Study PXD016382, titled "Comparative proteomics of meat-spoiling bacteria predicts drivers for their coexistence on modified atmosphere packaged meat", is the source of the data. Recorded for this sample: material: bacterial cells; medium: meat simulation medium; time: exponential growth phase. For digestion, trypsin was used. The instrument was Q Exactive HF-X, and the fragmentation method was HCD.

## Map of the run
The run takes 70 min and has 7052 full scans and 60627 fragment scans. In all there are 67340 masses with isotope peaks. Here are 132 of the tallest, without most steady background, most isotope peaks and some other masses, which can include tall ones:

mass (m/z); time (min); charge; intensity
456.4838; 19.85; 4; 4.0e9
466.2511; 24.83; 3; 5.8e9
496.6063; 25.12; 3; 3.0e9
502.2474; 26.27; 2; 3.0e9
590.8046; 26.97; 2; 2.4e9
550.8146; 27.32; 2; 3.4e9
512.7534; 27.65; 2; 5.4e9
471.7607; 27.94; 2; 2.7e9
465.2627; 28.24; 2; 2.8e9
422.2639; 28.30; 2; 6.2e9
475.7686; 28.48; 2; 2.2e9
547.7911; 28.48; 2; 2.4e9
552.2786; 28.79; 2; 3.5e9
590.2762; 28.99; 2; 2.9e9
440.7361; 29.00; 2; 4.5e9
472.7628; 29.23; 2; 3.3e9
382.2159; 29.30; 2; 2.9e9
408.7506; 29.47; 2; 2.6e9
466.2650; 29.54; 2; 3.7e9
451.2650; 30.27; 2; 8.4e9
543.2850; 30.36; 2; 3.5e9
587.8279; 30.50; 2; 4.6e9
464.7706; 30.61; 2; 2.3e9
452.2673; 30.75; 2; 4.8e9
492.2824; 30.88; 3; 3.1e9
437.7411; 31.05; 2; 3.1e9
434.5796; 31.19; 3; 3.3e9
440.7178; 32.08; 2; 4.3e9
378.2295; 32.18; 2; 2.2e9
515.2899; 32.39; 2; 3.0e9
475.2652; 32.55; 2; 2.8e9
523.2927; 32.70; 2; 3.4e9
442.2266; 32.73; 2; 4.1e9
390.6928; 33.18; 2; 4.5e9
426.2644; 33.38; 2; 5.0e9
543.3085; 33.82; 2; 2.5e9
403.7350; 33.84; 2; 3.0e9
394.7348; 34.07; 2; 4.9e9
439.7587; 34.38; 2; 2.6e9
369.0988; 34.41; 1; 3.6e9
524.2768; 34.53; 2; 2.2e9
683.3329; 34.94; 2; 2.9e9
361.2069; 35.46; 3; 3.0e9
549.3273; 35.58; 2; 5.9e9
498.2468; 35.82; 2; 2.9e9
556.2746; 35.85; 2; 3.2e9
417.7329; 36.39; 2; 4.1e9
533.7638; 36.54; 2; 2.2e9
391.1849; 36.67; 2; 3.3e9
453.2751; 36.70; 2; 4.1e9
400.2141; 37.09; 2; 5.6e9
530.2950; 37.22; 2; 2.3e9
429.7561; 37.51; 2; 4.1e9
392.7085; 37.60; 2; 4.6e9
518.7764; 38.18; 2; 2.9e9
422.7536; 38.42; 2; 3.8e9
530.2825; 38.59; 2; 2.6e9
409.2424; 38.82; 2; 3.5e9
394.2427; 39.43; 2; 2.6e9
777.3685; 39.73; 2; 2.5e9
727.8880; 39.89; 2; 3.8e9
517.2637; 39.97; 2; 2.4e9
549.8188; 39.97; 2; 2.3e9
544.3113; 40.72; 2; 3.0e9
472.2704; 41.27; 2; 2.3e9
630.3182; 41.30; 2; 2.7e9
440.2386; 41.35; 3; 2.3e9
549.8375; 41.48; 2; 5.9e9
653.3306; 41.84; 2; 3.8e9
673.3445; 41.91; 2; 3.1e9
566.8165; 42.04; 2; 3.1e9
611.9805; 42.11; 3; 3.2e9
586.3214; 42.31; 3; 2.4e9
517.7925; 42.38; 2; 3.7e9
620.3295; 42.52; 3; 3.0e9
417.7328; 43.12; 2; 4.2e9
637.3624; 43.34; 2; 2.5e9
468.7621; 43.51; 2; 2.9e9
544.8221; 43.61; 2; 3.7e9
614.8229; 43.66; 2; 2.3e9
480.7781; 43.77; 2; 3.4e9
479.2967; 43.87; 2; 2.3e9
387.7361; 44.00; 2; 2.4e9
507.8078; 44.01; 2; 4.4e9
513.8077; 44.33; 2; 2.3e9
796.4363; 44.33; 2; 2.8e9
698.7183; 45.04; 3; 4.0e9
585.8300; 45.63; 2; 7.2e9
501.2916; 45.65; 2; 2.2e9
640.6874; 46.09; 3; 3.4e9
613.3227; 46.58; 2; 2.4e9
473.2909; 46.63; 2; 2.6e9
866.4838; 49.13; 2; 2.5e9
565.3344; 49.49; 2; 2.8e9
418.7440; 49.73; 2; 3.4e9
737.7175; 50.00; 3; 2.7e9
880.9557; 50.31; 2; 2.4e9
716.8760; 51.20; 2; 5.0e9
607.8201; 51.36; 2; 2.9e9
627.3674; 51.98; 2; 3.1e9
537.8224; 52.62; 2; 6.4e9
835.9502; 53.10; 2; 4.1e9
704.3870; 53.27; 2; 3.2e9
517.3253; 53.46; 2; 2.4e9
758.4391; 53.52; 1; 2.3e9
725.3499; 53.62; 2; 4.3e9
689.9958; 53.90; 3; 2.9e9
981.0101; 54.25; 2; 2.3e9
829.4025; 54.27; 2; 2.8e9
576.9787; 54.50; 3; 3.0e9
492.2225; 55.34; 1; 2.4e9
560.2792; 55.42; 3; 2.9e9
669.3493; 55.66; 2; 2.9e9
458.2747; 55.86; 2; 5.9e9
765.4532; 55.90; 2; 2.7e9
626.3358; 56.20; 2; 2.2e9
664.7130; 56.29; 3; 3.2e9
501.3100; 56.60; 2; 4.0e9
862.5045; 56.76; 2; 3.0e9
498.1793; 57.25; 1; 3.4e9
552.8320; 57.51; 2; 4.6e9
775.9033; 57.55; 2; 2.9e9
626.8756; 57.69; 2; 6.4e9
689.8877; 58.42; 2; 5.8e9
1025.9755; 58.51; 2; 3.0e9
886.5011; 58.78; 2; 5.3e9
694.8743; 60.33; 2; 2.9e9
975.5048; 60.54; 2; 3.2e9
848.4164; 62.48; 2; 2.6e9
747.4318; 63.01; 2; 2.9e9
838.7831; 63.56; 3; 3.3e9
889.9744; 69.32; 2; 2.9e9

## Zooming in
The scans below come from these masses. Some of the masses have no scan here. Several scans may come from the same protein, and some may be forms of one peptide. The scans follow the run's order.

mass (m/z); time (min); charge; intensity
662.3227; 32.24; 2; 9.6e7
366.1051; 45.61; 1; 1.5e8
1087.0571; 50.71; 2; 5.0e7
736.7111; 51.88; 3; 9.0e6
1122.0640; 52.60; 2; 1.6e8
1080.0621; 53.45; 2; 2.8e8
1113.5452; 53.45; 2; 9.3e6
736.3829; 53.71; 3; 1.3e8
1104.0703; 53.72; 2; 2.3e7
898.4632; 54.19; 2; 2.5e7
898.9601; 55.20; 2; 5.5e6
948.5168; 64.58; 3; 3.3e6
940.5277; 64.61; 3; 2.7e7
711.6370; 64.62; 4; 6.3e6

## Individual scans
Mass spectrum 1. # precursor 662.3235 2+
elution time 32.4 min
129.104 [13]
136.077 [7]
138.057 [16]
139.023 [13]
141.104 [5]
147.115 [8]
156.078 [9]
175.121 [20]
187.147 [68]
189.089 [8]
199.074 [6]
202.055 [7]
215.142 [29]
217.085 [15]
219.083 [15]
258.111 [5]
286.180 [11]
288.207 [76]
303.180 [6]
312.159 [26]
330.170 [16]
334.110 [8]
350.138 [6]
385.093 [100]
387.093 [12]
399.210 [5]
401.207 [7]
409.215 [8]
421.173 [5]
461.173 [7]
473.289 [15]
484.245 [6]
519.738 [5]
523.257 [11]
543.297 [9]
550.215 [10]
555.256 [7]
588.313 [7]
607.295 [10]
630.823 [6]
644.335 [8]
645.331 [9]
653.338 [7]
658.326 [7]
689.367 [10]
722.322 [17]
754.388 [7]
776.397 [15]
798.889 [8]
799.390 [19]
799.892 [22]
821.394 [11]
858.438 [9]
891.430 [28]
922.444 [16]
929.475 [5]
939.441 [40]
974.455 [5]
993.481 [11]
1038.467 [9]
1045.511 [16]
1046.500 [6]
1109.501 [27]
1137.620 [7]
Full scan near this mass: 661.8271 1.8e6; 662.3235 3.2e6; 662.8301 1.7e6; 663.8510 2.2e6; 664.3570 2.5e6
Ion assignments: y1 175.12, y2 303.18, y4 473.29, y5 588.31, y6 689.37, y7 776.40, y8 891.43, y9 1038.47, y9^2 519.74, y10 1109.50, y10^2 555.26, b2 215.14, b3 286.18, y10-CH4SO 1045.51, y10-CH4SO^2 523.26, b5-CH4SO 484.25, a2 187.15, AM(ox)D internal 334.11
What it could be:
1) TIAM(ox)DSTDGLQR - 99%

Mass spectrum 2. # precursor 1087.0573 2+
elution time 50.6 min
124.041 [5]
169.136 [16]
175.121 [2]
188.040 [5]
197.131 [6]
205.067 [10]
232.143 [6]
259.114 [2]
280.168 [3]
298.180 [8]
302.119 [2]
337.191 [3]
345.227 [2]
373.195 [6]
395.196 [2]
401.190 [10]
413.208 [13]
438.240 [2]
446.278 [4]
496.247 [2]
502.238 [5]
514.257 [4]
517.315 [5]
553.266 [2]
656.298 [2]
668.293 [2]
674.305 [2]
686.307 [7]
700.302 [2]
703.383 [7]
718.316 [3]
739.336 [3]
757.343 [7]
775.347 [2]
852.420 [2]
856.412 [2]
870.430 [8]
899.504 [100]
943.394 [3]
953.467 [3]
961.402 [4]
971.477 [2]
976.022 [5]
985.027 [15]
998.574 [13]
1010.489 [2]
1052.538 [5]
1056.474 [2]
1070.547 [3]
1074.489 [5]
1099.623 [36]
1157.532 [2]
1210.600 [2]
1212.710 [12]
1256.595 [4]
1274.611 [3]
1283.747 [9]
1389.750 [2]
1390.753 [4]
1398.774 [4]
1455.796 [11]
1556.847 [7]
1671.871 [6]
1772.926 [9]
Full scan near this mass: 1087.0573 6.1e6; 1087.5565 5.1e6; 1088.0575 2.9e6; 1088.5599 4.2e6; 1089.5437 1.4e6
Ion assignments: y1 175.12, y2 232.14, y3 345.23, y4 446.28, y5 517.32, y7 703.38, y9 899.50, y10 998.57, y11 1099.62, y12 1212.71, y13 1283.75, y14 1398.77, y15 1455.80, y16 1556.85, y17 1671.87, y18 1772.93, y20^2 985.03, b2 205.07, b3 302.12, b4 401.19, b5 502.24, b7 718.32, b10 961.40, b11 1074.49, b13 1274.61, y20-H2O^2 976.02, b4-CH4SO 337.19, b5-CH4SO 438.24, b6-CH4SO 553.27, b7-H2O 700.30, b10-H2O 943.39, b11-CH4SO 1010.49, b11-H2O 1056.47, b12-H2O 1157.53, b13-H2O 1256.60, a4 373.20, PV-CO internal 169.14, PV internal 197.13, PVT-H2O internal 280.17, PVT internal 298.18, PVTD internal 413.21, PVTDT internal 514.26
What it could be:
1) GM(ox)PVTDTGDAITVPVGEATLGR - 99%

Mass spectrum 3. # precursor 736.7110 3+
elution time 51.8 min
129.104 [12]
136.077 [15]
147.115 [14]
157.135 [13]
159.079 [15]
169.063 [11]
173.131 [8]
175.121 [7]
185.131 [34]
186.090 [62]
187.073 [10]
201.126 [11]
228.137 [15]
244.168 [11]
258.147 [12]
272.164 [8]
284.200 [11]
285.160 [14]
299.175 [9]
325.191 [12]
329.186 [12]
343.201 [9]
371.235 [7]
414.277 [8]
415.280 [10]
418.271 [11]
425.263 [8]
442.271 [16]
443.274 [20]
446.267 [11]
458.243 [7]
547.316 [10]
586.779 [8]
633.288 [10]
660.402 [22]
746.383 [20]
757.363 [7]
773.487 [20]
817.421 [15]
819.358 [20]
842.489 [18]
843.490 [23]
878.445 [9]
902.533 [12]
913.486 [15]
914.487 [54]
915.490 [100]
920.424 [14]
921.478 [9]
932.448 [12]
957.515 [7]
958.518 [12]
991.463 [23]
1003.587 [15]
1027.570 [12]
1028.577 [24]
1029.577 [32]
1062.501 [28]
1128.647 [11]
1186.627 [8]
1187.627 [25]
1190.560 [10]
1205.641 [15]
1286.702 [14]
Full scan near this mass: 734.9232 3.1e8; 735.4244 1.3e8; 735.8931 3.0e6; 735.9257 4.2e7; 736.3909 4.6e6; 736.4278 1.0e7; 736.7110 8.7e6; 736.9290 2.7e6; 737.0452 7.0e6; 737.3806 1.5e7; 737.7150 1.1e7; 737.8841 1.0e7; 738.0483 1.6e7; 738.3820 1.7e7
Ion assignments: y1 147.12, y4 418.27, y5 547.32, y6 660.40, y7 773.49, y8 902.53, y9 1003.59, y11 1205.64, y15^2 817.42, b2 187.07, b7 819.36, b8 932.45, y1-H2O 129.10, y4-NH3^2 201.13, y11-H2O 1187.63, b2-H2O 169.06, a2 159.08, TGI internal 272.16, PKYDEL internal 746.38, immonium Y 136.08
What it could be:
1) DAPKYDELAN(deam)STEILETGIK - 98%

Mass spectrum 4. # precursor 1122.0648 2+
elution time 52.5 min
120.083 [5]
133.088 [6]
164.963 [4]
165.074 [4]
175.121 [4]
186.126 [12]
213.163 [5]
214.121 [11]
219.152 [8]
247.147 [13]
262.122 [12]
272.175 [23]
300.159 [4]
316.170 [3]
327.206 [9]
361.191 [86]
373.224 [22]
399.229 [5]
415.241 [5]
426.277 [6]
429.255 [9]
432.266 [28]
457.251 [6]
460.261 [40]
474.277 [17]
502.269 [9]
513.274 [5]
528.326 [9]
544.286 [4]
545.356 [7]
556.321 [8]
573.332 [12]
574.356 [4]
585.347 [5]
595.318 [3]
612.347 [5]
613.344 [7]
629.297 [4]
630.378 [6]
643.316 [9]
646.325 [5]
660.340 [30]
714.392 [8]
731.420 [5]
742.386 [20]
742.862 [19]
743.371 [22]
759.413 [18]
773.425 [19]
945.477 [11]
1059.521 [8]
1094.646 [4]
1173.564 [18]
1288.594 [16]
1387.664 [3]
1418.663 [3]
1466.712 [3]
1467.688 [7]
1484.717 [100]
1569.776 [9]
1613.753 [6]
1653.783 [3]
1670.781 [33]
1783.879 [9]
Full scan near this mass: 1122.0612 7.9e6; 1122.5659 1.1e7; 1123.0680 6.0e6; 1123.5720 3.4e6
Ion assignments: y1 175.12, y2 272.18, y3 373.22, y4 502.27, y6 660.34, y7 773.43, y9 945.48, y10 1059.52, y11 1173.56, y12 1288.59, y13 1387.66, y14 1484.72, y14^2 742.86, y15 1613.75, y16 1670.78, y17 1783.88, b2 247.15, b3 361.19, b4 460.26, b7 759.41, y6-NH3 643.32, y14-H2O 1466.71, y14-NH3 1467.69, b5-NH3 556.32, b6-NH3 613.34, b7-NH3 742.39, b16-NH3 1653.78, a2 219.15, a4 432.27, a7 731.42, NV-CO internal 186.13, VL internal 213.16, NV internal 214.12, FN internal 262.12, LGE internal 300.16, NVL internal 327.21, VLGE internal 399.23, FNVL internal 474.28, immonium F 120.08, y14^2+i 743.37
What it could be:
1) VFNVLGEPVDNNGDISAETPR - 99%

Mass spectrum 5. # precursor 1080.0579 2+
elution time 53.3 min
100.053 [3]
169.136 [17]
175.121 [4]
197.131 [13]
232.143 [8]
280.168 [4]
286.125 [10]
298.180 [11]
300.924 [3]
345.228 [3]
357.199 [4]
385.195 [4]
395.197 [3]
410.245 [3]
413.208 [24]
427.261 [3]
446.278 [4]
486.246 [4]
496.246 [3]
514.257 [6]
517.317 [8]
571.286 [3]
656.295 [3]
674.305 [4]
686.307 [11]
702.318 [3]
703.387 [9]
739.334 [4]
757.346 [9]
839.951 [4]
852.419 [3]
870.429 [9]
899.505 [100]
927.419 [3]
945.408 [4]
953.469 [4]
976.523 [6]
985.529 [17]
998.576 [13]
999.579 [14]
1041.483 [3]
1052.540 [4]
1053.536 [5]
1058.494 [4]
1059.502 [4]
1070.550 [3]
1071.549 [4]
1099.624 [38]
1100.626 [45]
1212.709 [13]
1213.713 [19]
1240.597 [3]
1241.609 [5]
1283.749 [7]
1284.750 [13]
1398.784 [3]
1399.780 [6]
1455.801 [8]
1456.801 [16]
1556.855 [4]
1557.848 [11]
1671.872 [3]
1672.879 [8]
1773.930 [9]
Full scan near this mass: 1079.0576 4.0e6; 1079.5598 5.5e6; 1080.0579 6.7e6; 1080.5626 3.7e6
Ion assignments: y1 175.12, y2 232.14, y3 345.23, y4 446.28, y5 517.32, y7 703.39, y9 899.51, y10 998.58, y11 1099.62, y12 1212.71, y13 1283.75, y14 1398.78, y15 1455.80, y16 1556.86, y17 1671.87, b3 286.13, b4 385.20, b5 486.25, b7 702.32, b10 945.41, b11 1058.49, y20-NH3^2 976.52, b13-H2O 1240.60, a4 357.20, parent-NH3^2 1070.55, PV-CO internal 169.14, PV internal 197.13, PVT-H2O internal 280.17, PVT internal 298.18, PVTD internal 413.21, PVTDT internal 514.26, y10+i 999.58, b11+i 1059.50, y11+i 1100.63, y12+i 1213.71, b13-H2O+i 1241.61, y13+i 1284.75, y14+i 1399.78, y15+i 1456.80, y16+i 1557.85, y17+i 1672.88
What it could be:
1) GMPVTDTGDAITVPVGEATLGR isolated at M+2 - 99%

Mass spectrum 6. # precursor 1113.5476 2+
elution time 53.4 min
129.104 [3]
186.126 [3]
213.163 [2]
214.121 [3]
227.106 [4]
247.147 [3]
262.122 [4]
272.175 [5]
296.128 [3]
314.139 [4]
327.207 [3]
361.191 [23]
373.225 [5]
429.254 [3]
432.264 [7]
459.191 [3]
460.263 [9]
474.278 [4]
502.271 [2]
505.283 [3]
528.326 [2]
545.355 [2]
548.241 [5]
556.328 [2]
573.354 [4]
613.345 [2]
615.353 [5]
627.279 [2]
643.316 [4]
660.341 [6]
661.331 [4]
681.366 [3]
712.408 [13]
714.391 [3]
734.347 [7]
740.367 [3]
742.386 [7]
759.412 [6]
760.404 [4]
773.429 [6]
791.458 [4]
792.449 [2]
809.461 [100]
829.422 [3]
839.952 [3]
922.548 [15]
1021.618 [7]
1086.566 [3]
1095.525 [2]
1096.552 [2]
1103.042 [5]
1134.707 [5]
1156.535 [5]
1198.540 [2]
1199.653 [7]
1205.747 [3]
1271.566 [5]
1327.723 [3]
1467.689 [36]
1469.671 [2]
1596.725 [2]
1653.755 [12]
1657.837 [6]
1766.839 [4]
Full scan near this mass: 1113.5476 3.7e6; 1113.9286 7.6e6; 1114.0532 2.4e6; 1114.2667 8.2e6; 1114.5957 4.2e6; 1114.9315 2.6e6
Ion assignments: y2 272.18, y3 373.23, y4 502.27, y6 660.34, y7 773.43, y11 1156.54, y12 1271.57, y14 1467.69, y14^2 734.35, y15 1596.73, y16 1653.76, y17 1766.84, b2 247.15, b3 361.19, b4 460.26, b7 759.41, y6-NH3 643.32, y12-H2O^2 627.28, b6-NH3 613.35, b7-NH3 742.39, a4 432.26, NVL internal 327.21, FNVL internal 474.28
What it could be:
1) VFNVLGEPVDNN(-nh3)GDISAETPR - 35%
2) VFNVLGEPVDN(-nh3)NGDISAETPR - 35%

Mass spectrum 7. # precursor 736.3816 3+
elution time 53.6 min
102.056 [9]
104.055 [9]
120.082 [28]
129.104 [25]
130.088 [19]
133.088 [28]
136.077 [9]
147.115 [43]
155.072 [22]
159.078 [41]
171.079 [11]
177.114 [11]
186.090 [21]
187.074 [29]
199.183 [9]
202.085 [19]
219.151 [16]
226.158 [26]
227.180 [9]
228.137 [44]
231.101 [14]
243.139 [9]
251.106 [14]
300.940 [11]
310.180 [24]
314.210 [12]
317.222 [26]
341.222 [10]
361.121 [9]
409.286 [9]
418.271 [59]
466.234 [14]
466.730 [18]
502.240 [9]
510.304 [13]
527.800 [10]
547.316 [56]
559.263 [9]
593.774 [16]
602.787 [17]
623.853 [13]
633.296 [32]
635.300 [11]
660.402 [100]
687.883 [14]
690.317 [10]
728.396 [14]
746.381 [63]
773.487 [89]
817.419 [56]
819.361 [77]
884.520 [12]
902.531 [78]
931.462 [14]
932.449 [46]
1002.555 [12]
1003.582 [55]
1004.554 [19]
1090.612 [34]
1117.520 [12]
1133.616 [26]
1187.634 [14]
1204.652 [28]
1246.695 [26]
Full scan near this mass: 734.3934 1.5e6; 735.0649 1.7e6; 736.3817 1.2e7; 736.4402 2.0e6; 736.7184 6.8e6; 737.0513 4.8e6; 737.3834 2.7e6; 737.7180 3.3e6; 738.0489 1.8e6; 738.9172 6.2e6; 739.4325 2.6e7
Compared with scan 3, this peptide measures about 0.99 Da lighter. Recurring here: that scan's b8, y1, y4, y5, y6, y7, y8 and y9. Shifted by that mass: scan 3's y11 to 1204.65.
Ion assignments: y1 147.12, y3 317.22, y4 418.27, y5 547.32, y6 660.40, y7 773.49, y8 902.53, y9 1003.58, y10 1090.61, y11 1204.65, b2 187.07, b6 690.32, b7 819.36, b8 932.45, b8^2 466.73, b10 1117.52, b11^2 602.79, y1-H2O 129.10, y1-NH3 130.09, y8-H2O 884.52, y11-NH3 1187.63, b11-H2O^2 593.77, a2 159.08, AN internal 186.09, IL-CO internal 199.18, NS internal 202.09, PK internal 226.16, IL internal 227.18, TE internal 231.10, EL internal 243.14, PKYDE internal 633.30, PKYDEL internal 746.38, immonium E 102.06, immonium Y 136.08
What it could be:
1) DAPKYDELANSTEILETGIK - 99%

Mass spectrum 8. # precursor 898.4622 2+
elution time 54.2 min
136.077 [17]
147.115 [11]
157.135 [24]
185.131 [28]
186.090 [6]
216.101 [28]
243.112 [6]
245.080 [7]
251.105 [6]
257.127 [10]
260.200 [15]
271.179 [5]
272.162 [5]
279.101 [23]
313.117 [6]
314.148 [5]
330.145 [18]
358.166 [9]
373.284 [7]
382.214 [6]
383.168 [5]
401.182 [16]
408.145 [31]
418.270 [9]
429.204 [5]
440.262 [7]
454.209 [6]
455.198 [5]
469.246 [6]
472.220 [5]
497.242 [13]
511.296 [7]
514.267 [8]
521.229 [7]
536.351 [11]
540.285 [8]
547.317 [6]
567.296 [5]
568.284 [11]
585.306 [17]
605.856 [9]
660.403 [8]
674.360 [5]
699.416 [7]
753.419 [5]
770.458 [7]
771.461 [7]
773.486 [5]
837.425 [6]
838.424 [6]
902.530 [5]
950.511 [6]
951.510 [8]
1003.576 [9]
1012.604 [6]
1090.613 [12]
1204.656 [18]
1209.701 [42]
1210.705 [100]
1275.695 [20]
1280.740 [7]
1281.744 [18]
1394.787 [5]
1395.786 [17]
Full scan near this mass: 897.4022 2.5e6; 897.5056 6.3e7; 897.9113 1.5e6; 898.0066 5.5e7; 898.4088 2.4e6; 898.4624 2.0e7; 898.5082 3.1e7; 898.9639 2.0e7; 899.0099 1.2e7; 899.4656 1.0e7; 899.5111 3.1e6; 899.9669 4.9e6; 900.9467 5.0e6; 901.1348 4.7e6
Against scan 7, this peptide measures about 411.21 Da lighter. The peaks in common include scan 7's y4, y5, y6, y7, y8, y9, y10 and y11. Shifted by that mass: scan 7's b6 to 279.10 (b2 here), b7 to 408.15 (b3 here), b8 to 521.23 (b4 here).
Ion assignments: y1 147.12, y2 260.20, y4 418.27, y5 547.32, y6 660.40, y7 773.49, y8 902.53, y9 1003.58, y10 1090.61, y11 1204.66, y12 1275.70, b2 279.10, b3 408.15, b4 521.23, a2 251.11, DEL internal 358.17, DELA internal 429.20, immonium Y 136.08
What it could be:
1) YDELANSTEILETGIK - 99%
Probable second peptide in the scan: ALSQNAPTIQAYYILK/2 at m/z 897.51, with b2 185.13, b3 272.16, y3 373.28, b5 514.27, y4 536.35, b6 585.31, y5 699.42, y6 770.46, y10 1209.70, y11 1280.74, y12 1394.79

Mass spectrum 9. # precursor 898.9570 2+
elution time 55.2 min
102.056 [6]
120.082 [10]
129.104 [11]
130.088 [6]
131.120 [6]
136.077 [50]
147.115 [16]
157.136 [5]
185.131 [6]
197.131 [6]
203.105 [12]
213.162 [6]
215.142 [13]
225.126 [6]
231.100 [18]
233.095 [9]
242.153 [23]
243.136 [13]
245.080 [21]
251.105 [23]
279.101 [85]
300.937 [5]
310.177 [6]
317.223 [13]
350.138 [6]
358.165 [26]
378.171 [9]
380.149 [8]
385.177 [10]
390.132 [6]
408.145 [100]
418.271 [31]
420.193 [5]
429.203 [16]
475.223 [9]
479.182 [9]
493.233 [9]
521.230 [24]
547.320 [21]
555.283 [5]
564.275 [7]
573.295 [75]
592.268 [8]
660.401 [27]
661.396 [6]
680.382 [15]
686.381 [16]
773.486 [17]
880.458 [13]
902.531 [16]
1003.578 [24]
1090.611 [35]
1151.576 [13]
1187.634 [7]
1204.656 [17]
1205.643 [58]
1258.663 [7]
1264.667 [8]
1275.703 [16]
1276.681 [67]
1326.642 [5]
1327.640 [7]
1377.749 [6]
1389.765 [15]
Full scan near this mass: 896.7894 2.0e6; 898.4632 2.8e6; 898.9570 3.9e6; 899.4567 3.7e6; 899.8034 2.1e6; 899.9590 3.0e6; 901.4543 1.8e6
Against scan 8, the neutral mass is about 0.99 Da heavier. Recurring here: that scan's y1, y4, y5, y6, y7, y8, y9 and y10. Moved by the same mass: that scan's y11 to 1205.64, y12 to 1276.68.
Ion assignments: y1 147.12, y3 317.22, y4 418.27, y5 547.32, y6 660.40, y7 773.49, y8 902.53, y9 1003.58, y10 1090.61, y11 1205.64, y12 1276.68, y13 1389.77, b2 279.10, b3 408.15, b4 521.23, b5 592.27, y1-H2O 129.10, y1-NH3 130.09, y11-H2O 1187.63, y12-H2O 1258.66, y13-H2O^2 686.38, b3-H2O 390.13, a2 251.11, a3 380.15, a4 493.23, a5 564.28, LA-CO internal 157.14, LA internal 185.13, TE-CO internal 203.11, EL-CO internal 215.14, EL-H2O internal 225.13, TE internal 231.10, EL internal 243.14, DE internal 245.08, DEL internal 358.17, DELA internal 429.20, immonium E 102.06, immonium Y 136.08
What it could be:
1) YDELAN(deam)STEILETGIK - 99%

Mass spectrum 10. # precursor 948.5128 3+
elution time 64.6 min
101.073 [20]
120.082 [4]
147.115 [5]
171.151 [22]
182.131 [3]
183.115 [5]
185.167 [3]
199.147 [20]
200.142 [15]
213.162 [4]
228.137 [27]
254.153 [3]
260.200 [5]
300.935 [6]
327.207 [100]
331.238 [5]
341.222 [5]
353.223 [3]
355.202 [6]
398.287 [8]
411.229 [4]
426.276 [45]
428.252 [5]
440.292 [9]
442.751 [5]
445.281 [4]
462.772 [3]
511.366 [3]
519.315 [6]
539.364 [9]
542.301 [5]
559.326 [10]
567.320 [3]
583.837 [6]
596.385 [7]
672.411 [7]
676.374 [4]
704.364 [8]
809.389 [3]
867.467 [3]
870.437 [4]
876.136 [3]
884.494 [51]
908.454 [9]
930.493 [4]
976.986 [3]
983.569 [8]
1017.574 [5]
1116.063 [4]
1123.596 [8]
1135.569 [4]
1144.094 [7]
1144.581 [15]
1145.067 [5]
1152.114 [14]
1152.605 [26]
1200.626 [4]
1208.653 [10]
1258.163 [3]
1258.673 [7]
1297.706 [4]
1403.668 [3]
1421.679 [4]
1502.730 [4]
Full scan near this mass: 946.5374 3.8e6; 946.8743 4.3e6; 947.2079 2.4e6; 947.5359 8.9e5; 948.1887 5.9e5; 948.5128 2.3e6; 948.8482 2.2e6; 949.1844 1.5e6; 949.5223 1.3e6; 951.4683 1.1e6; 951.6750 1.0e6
Ion assignments: y1 147.12, y2 260.20, y3 331.24, y4 445.28, y5 559.33, y6 672.41, y8 884.49, y8^2 442.75, y9 983.57, y18^2 976.99, b2 199.15, b3 327.21, b4 426.28, b5 539.36, b6 596.39, y4-NH3 428.25, y5-NH3 542.30, y8-NH3 867.47, y14-H2O 1502.73, y21-NH3^2 1116.06, y22-H2O^2 1144.09, y22-NH3^2 1144.58, y23-H2O^2 1200.63, a2 171.15, a5 511.37, VI-CO internal 185.17, VQ-CO internal 200.14, VI internal 213.16, VQ internal 228.14, GPV internal 254.15, QVI internal 341.22, GPVV internal 353.22, PVVD internal 411.23, VQVI internal 440.29, immonium Q 101.07, immonium F 120.08
What it could be:
1) VVQVIGPVVDVAFEAGQQVPDINNALK plus an aluminium ion in place of three protons (+23.958 Da), site not determined - 90%

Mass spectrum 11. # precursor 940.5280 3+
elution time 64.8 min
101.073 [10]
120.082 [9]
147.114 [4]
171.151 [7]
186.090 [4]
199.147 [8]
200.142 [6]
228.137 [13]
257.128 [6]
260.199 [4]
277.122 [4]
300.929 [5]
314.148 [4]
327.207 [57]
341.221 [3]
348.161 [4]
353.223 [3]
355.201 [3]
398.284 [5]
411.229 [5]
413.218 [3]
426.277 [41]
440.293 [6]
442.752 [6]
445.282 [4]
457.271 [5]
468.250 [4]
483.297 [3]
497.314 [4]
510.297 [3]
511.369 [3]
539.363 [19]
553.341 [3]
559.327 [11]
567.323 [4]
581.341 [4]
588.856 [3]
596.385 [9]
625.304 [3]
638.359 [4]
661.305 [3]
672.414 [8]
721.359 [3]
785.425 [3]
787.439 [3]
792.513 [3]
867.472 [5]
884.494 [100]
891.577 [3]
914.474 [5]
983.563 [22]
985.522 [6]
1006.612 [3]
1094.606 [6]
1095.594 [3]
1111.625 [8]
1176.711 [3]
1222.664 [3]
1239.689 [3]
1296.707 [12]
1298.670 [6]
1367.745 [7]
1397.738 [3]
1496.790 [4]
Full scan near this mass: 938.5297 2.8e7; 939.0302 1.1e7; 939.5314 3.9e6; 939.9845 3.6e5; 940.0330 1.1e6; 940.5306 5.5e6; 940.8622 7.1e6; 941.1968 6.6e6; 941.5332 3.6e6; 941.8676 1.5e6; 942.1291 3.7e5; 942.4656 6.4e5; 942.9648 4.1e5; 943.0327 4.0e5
Against scan 10, this peptide measures about 23.95 Da lighter. Recurring here: scan 10's y1, y2, y4, y5, y6, y8, y8^2 and y9.
Ion assignments: y1 147.11, y2 260.20, y4 445.28, y5 559.33, y6 672.41, y7 787.44, y8 884.49, y8^2 442.75, y9 983.56, y10 1111.63, y11 1239.69, y12 1296.71, y13 1367.75, y14 1496.79, b2 199.15, b3 327.21, b4 426.28, b5 539.36, b6 596.39, b8 792.51, b9 891.58, b10 1006.61, b12 1176.71, y8-NH3 867.47, y10-NH3 1094.61, y11-NH3 1222.66, a2 171.15, a4 398.28, a5 511.37, GQ internal 186.09, VQ-CO internal 200.14, VQ internal 228.14, QQ internal 257.13, FE internal 277.12, GQQ internal 314.15, QVI internal 341.22, AFE internal 348.16, GPVV internal 353.22, PVVD internal 411.23, GQQV internal 413.22, VQVI internal 440.29, PVVDV internal 510.30, PVVDVA internal 581.34, PDINNA internal 625.30, immonium Q 101.07, immonium F 120.08
What it could be:
1) VVQVIGPVVDVAFEAGQQVPDINNALK - 99%

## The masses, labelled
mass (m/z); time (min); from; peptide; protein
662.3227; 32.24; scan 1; TIAM(ox)DSTDGLQR; atpD
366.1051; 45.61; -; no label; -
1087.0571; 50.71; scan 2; GM(ox)PVTDTGDAITVPVGEATLGR; atpD
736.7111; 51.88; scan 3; DAPKYDELAN(deam)STEILETGIK; atpD
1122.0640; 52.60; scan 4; VFNVLGEPVDNNGDISAETPR; atpD
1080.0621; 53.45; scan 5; GMPVTDTGDAITVPVGEATLGR isolated at M+2; atpD
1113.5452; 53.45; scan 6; VFNVLGEPVDNN(-nh3)GDISAETPR (only a guess); atpD, if the peptide is right
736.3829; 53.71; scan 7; DAPKYDELANSTEILETGIK; atpD
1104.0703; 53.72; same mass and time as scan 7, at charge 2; DAPKYDELANSTEILETGIK; atpD
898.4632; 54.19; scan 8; YDELANSTEILETGIK; atpD
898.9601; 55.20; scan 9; YDELAN(deam)STEILETGIK; atpD
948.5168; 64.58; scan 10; VVQVIGPVVDVAFEAGQQVPDINNALK, carrying an aluminium ion in place of three protons (+23.958 Da) at an undetermined site; atpD
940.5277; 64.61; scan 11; VVQVIGPVVDVAFEAGQQVPDINNALK; atpD
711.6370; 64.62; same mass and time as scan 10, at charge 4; VVQVIGPVVDVAFEAGQQVPDINNALK plus an aluminium ion in place of three protons (+23.958 Da), site not determined; atpD

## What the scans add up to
- Scans 1, 2, 3, 4, 5, 7, 8, 9, 10 and 11: 6 peptides of ATP synthase subunit beta (atpD, A0AB35FWI9). These scans cover residues 6-32, 56-110 and 116-135 of its 466 residues. Scan 6 may belong here too.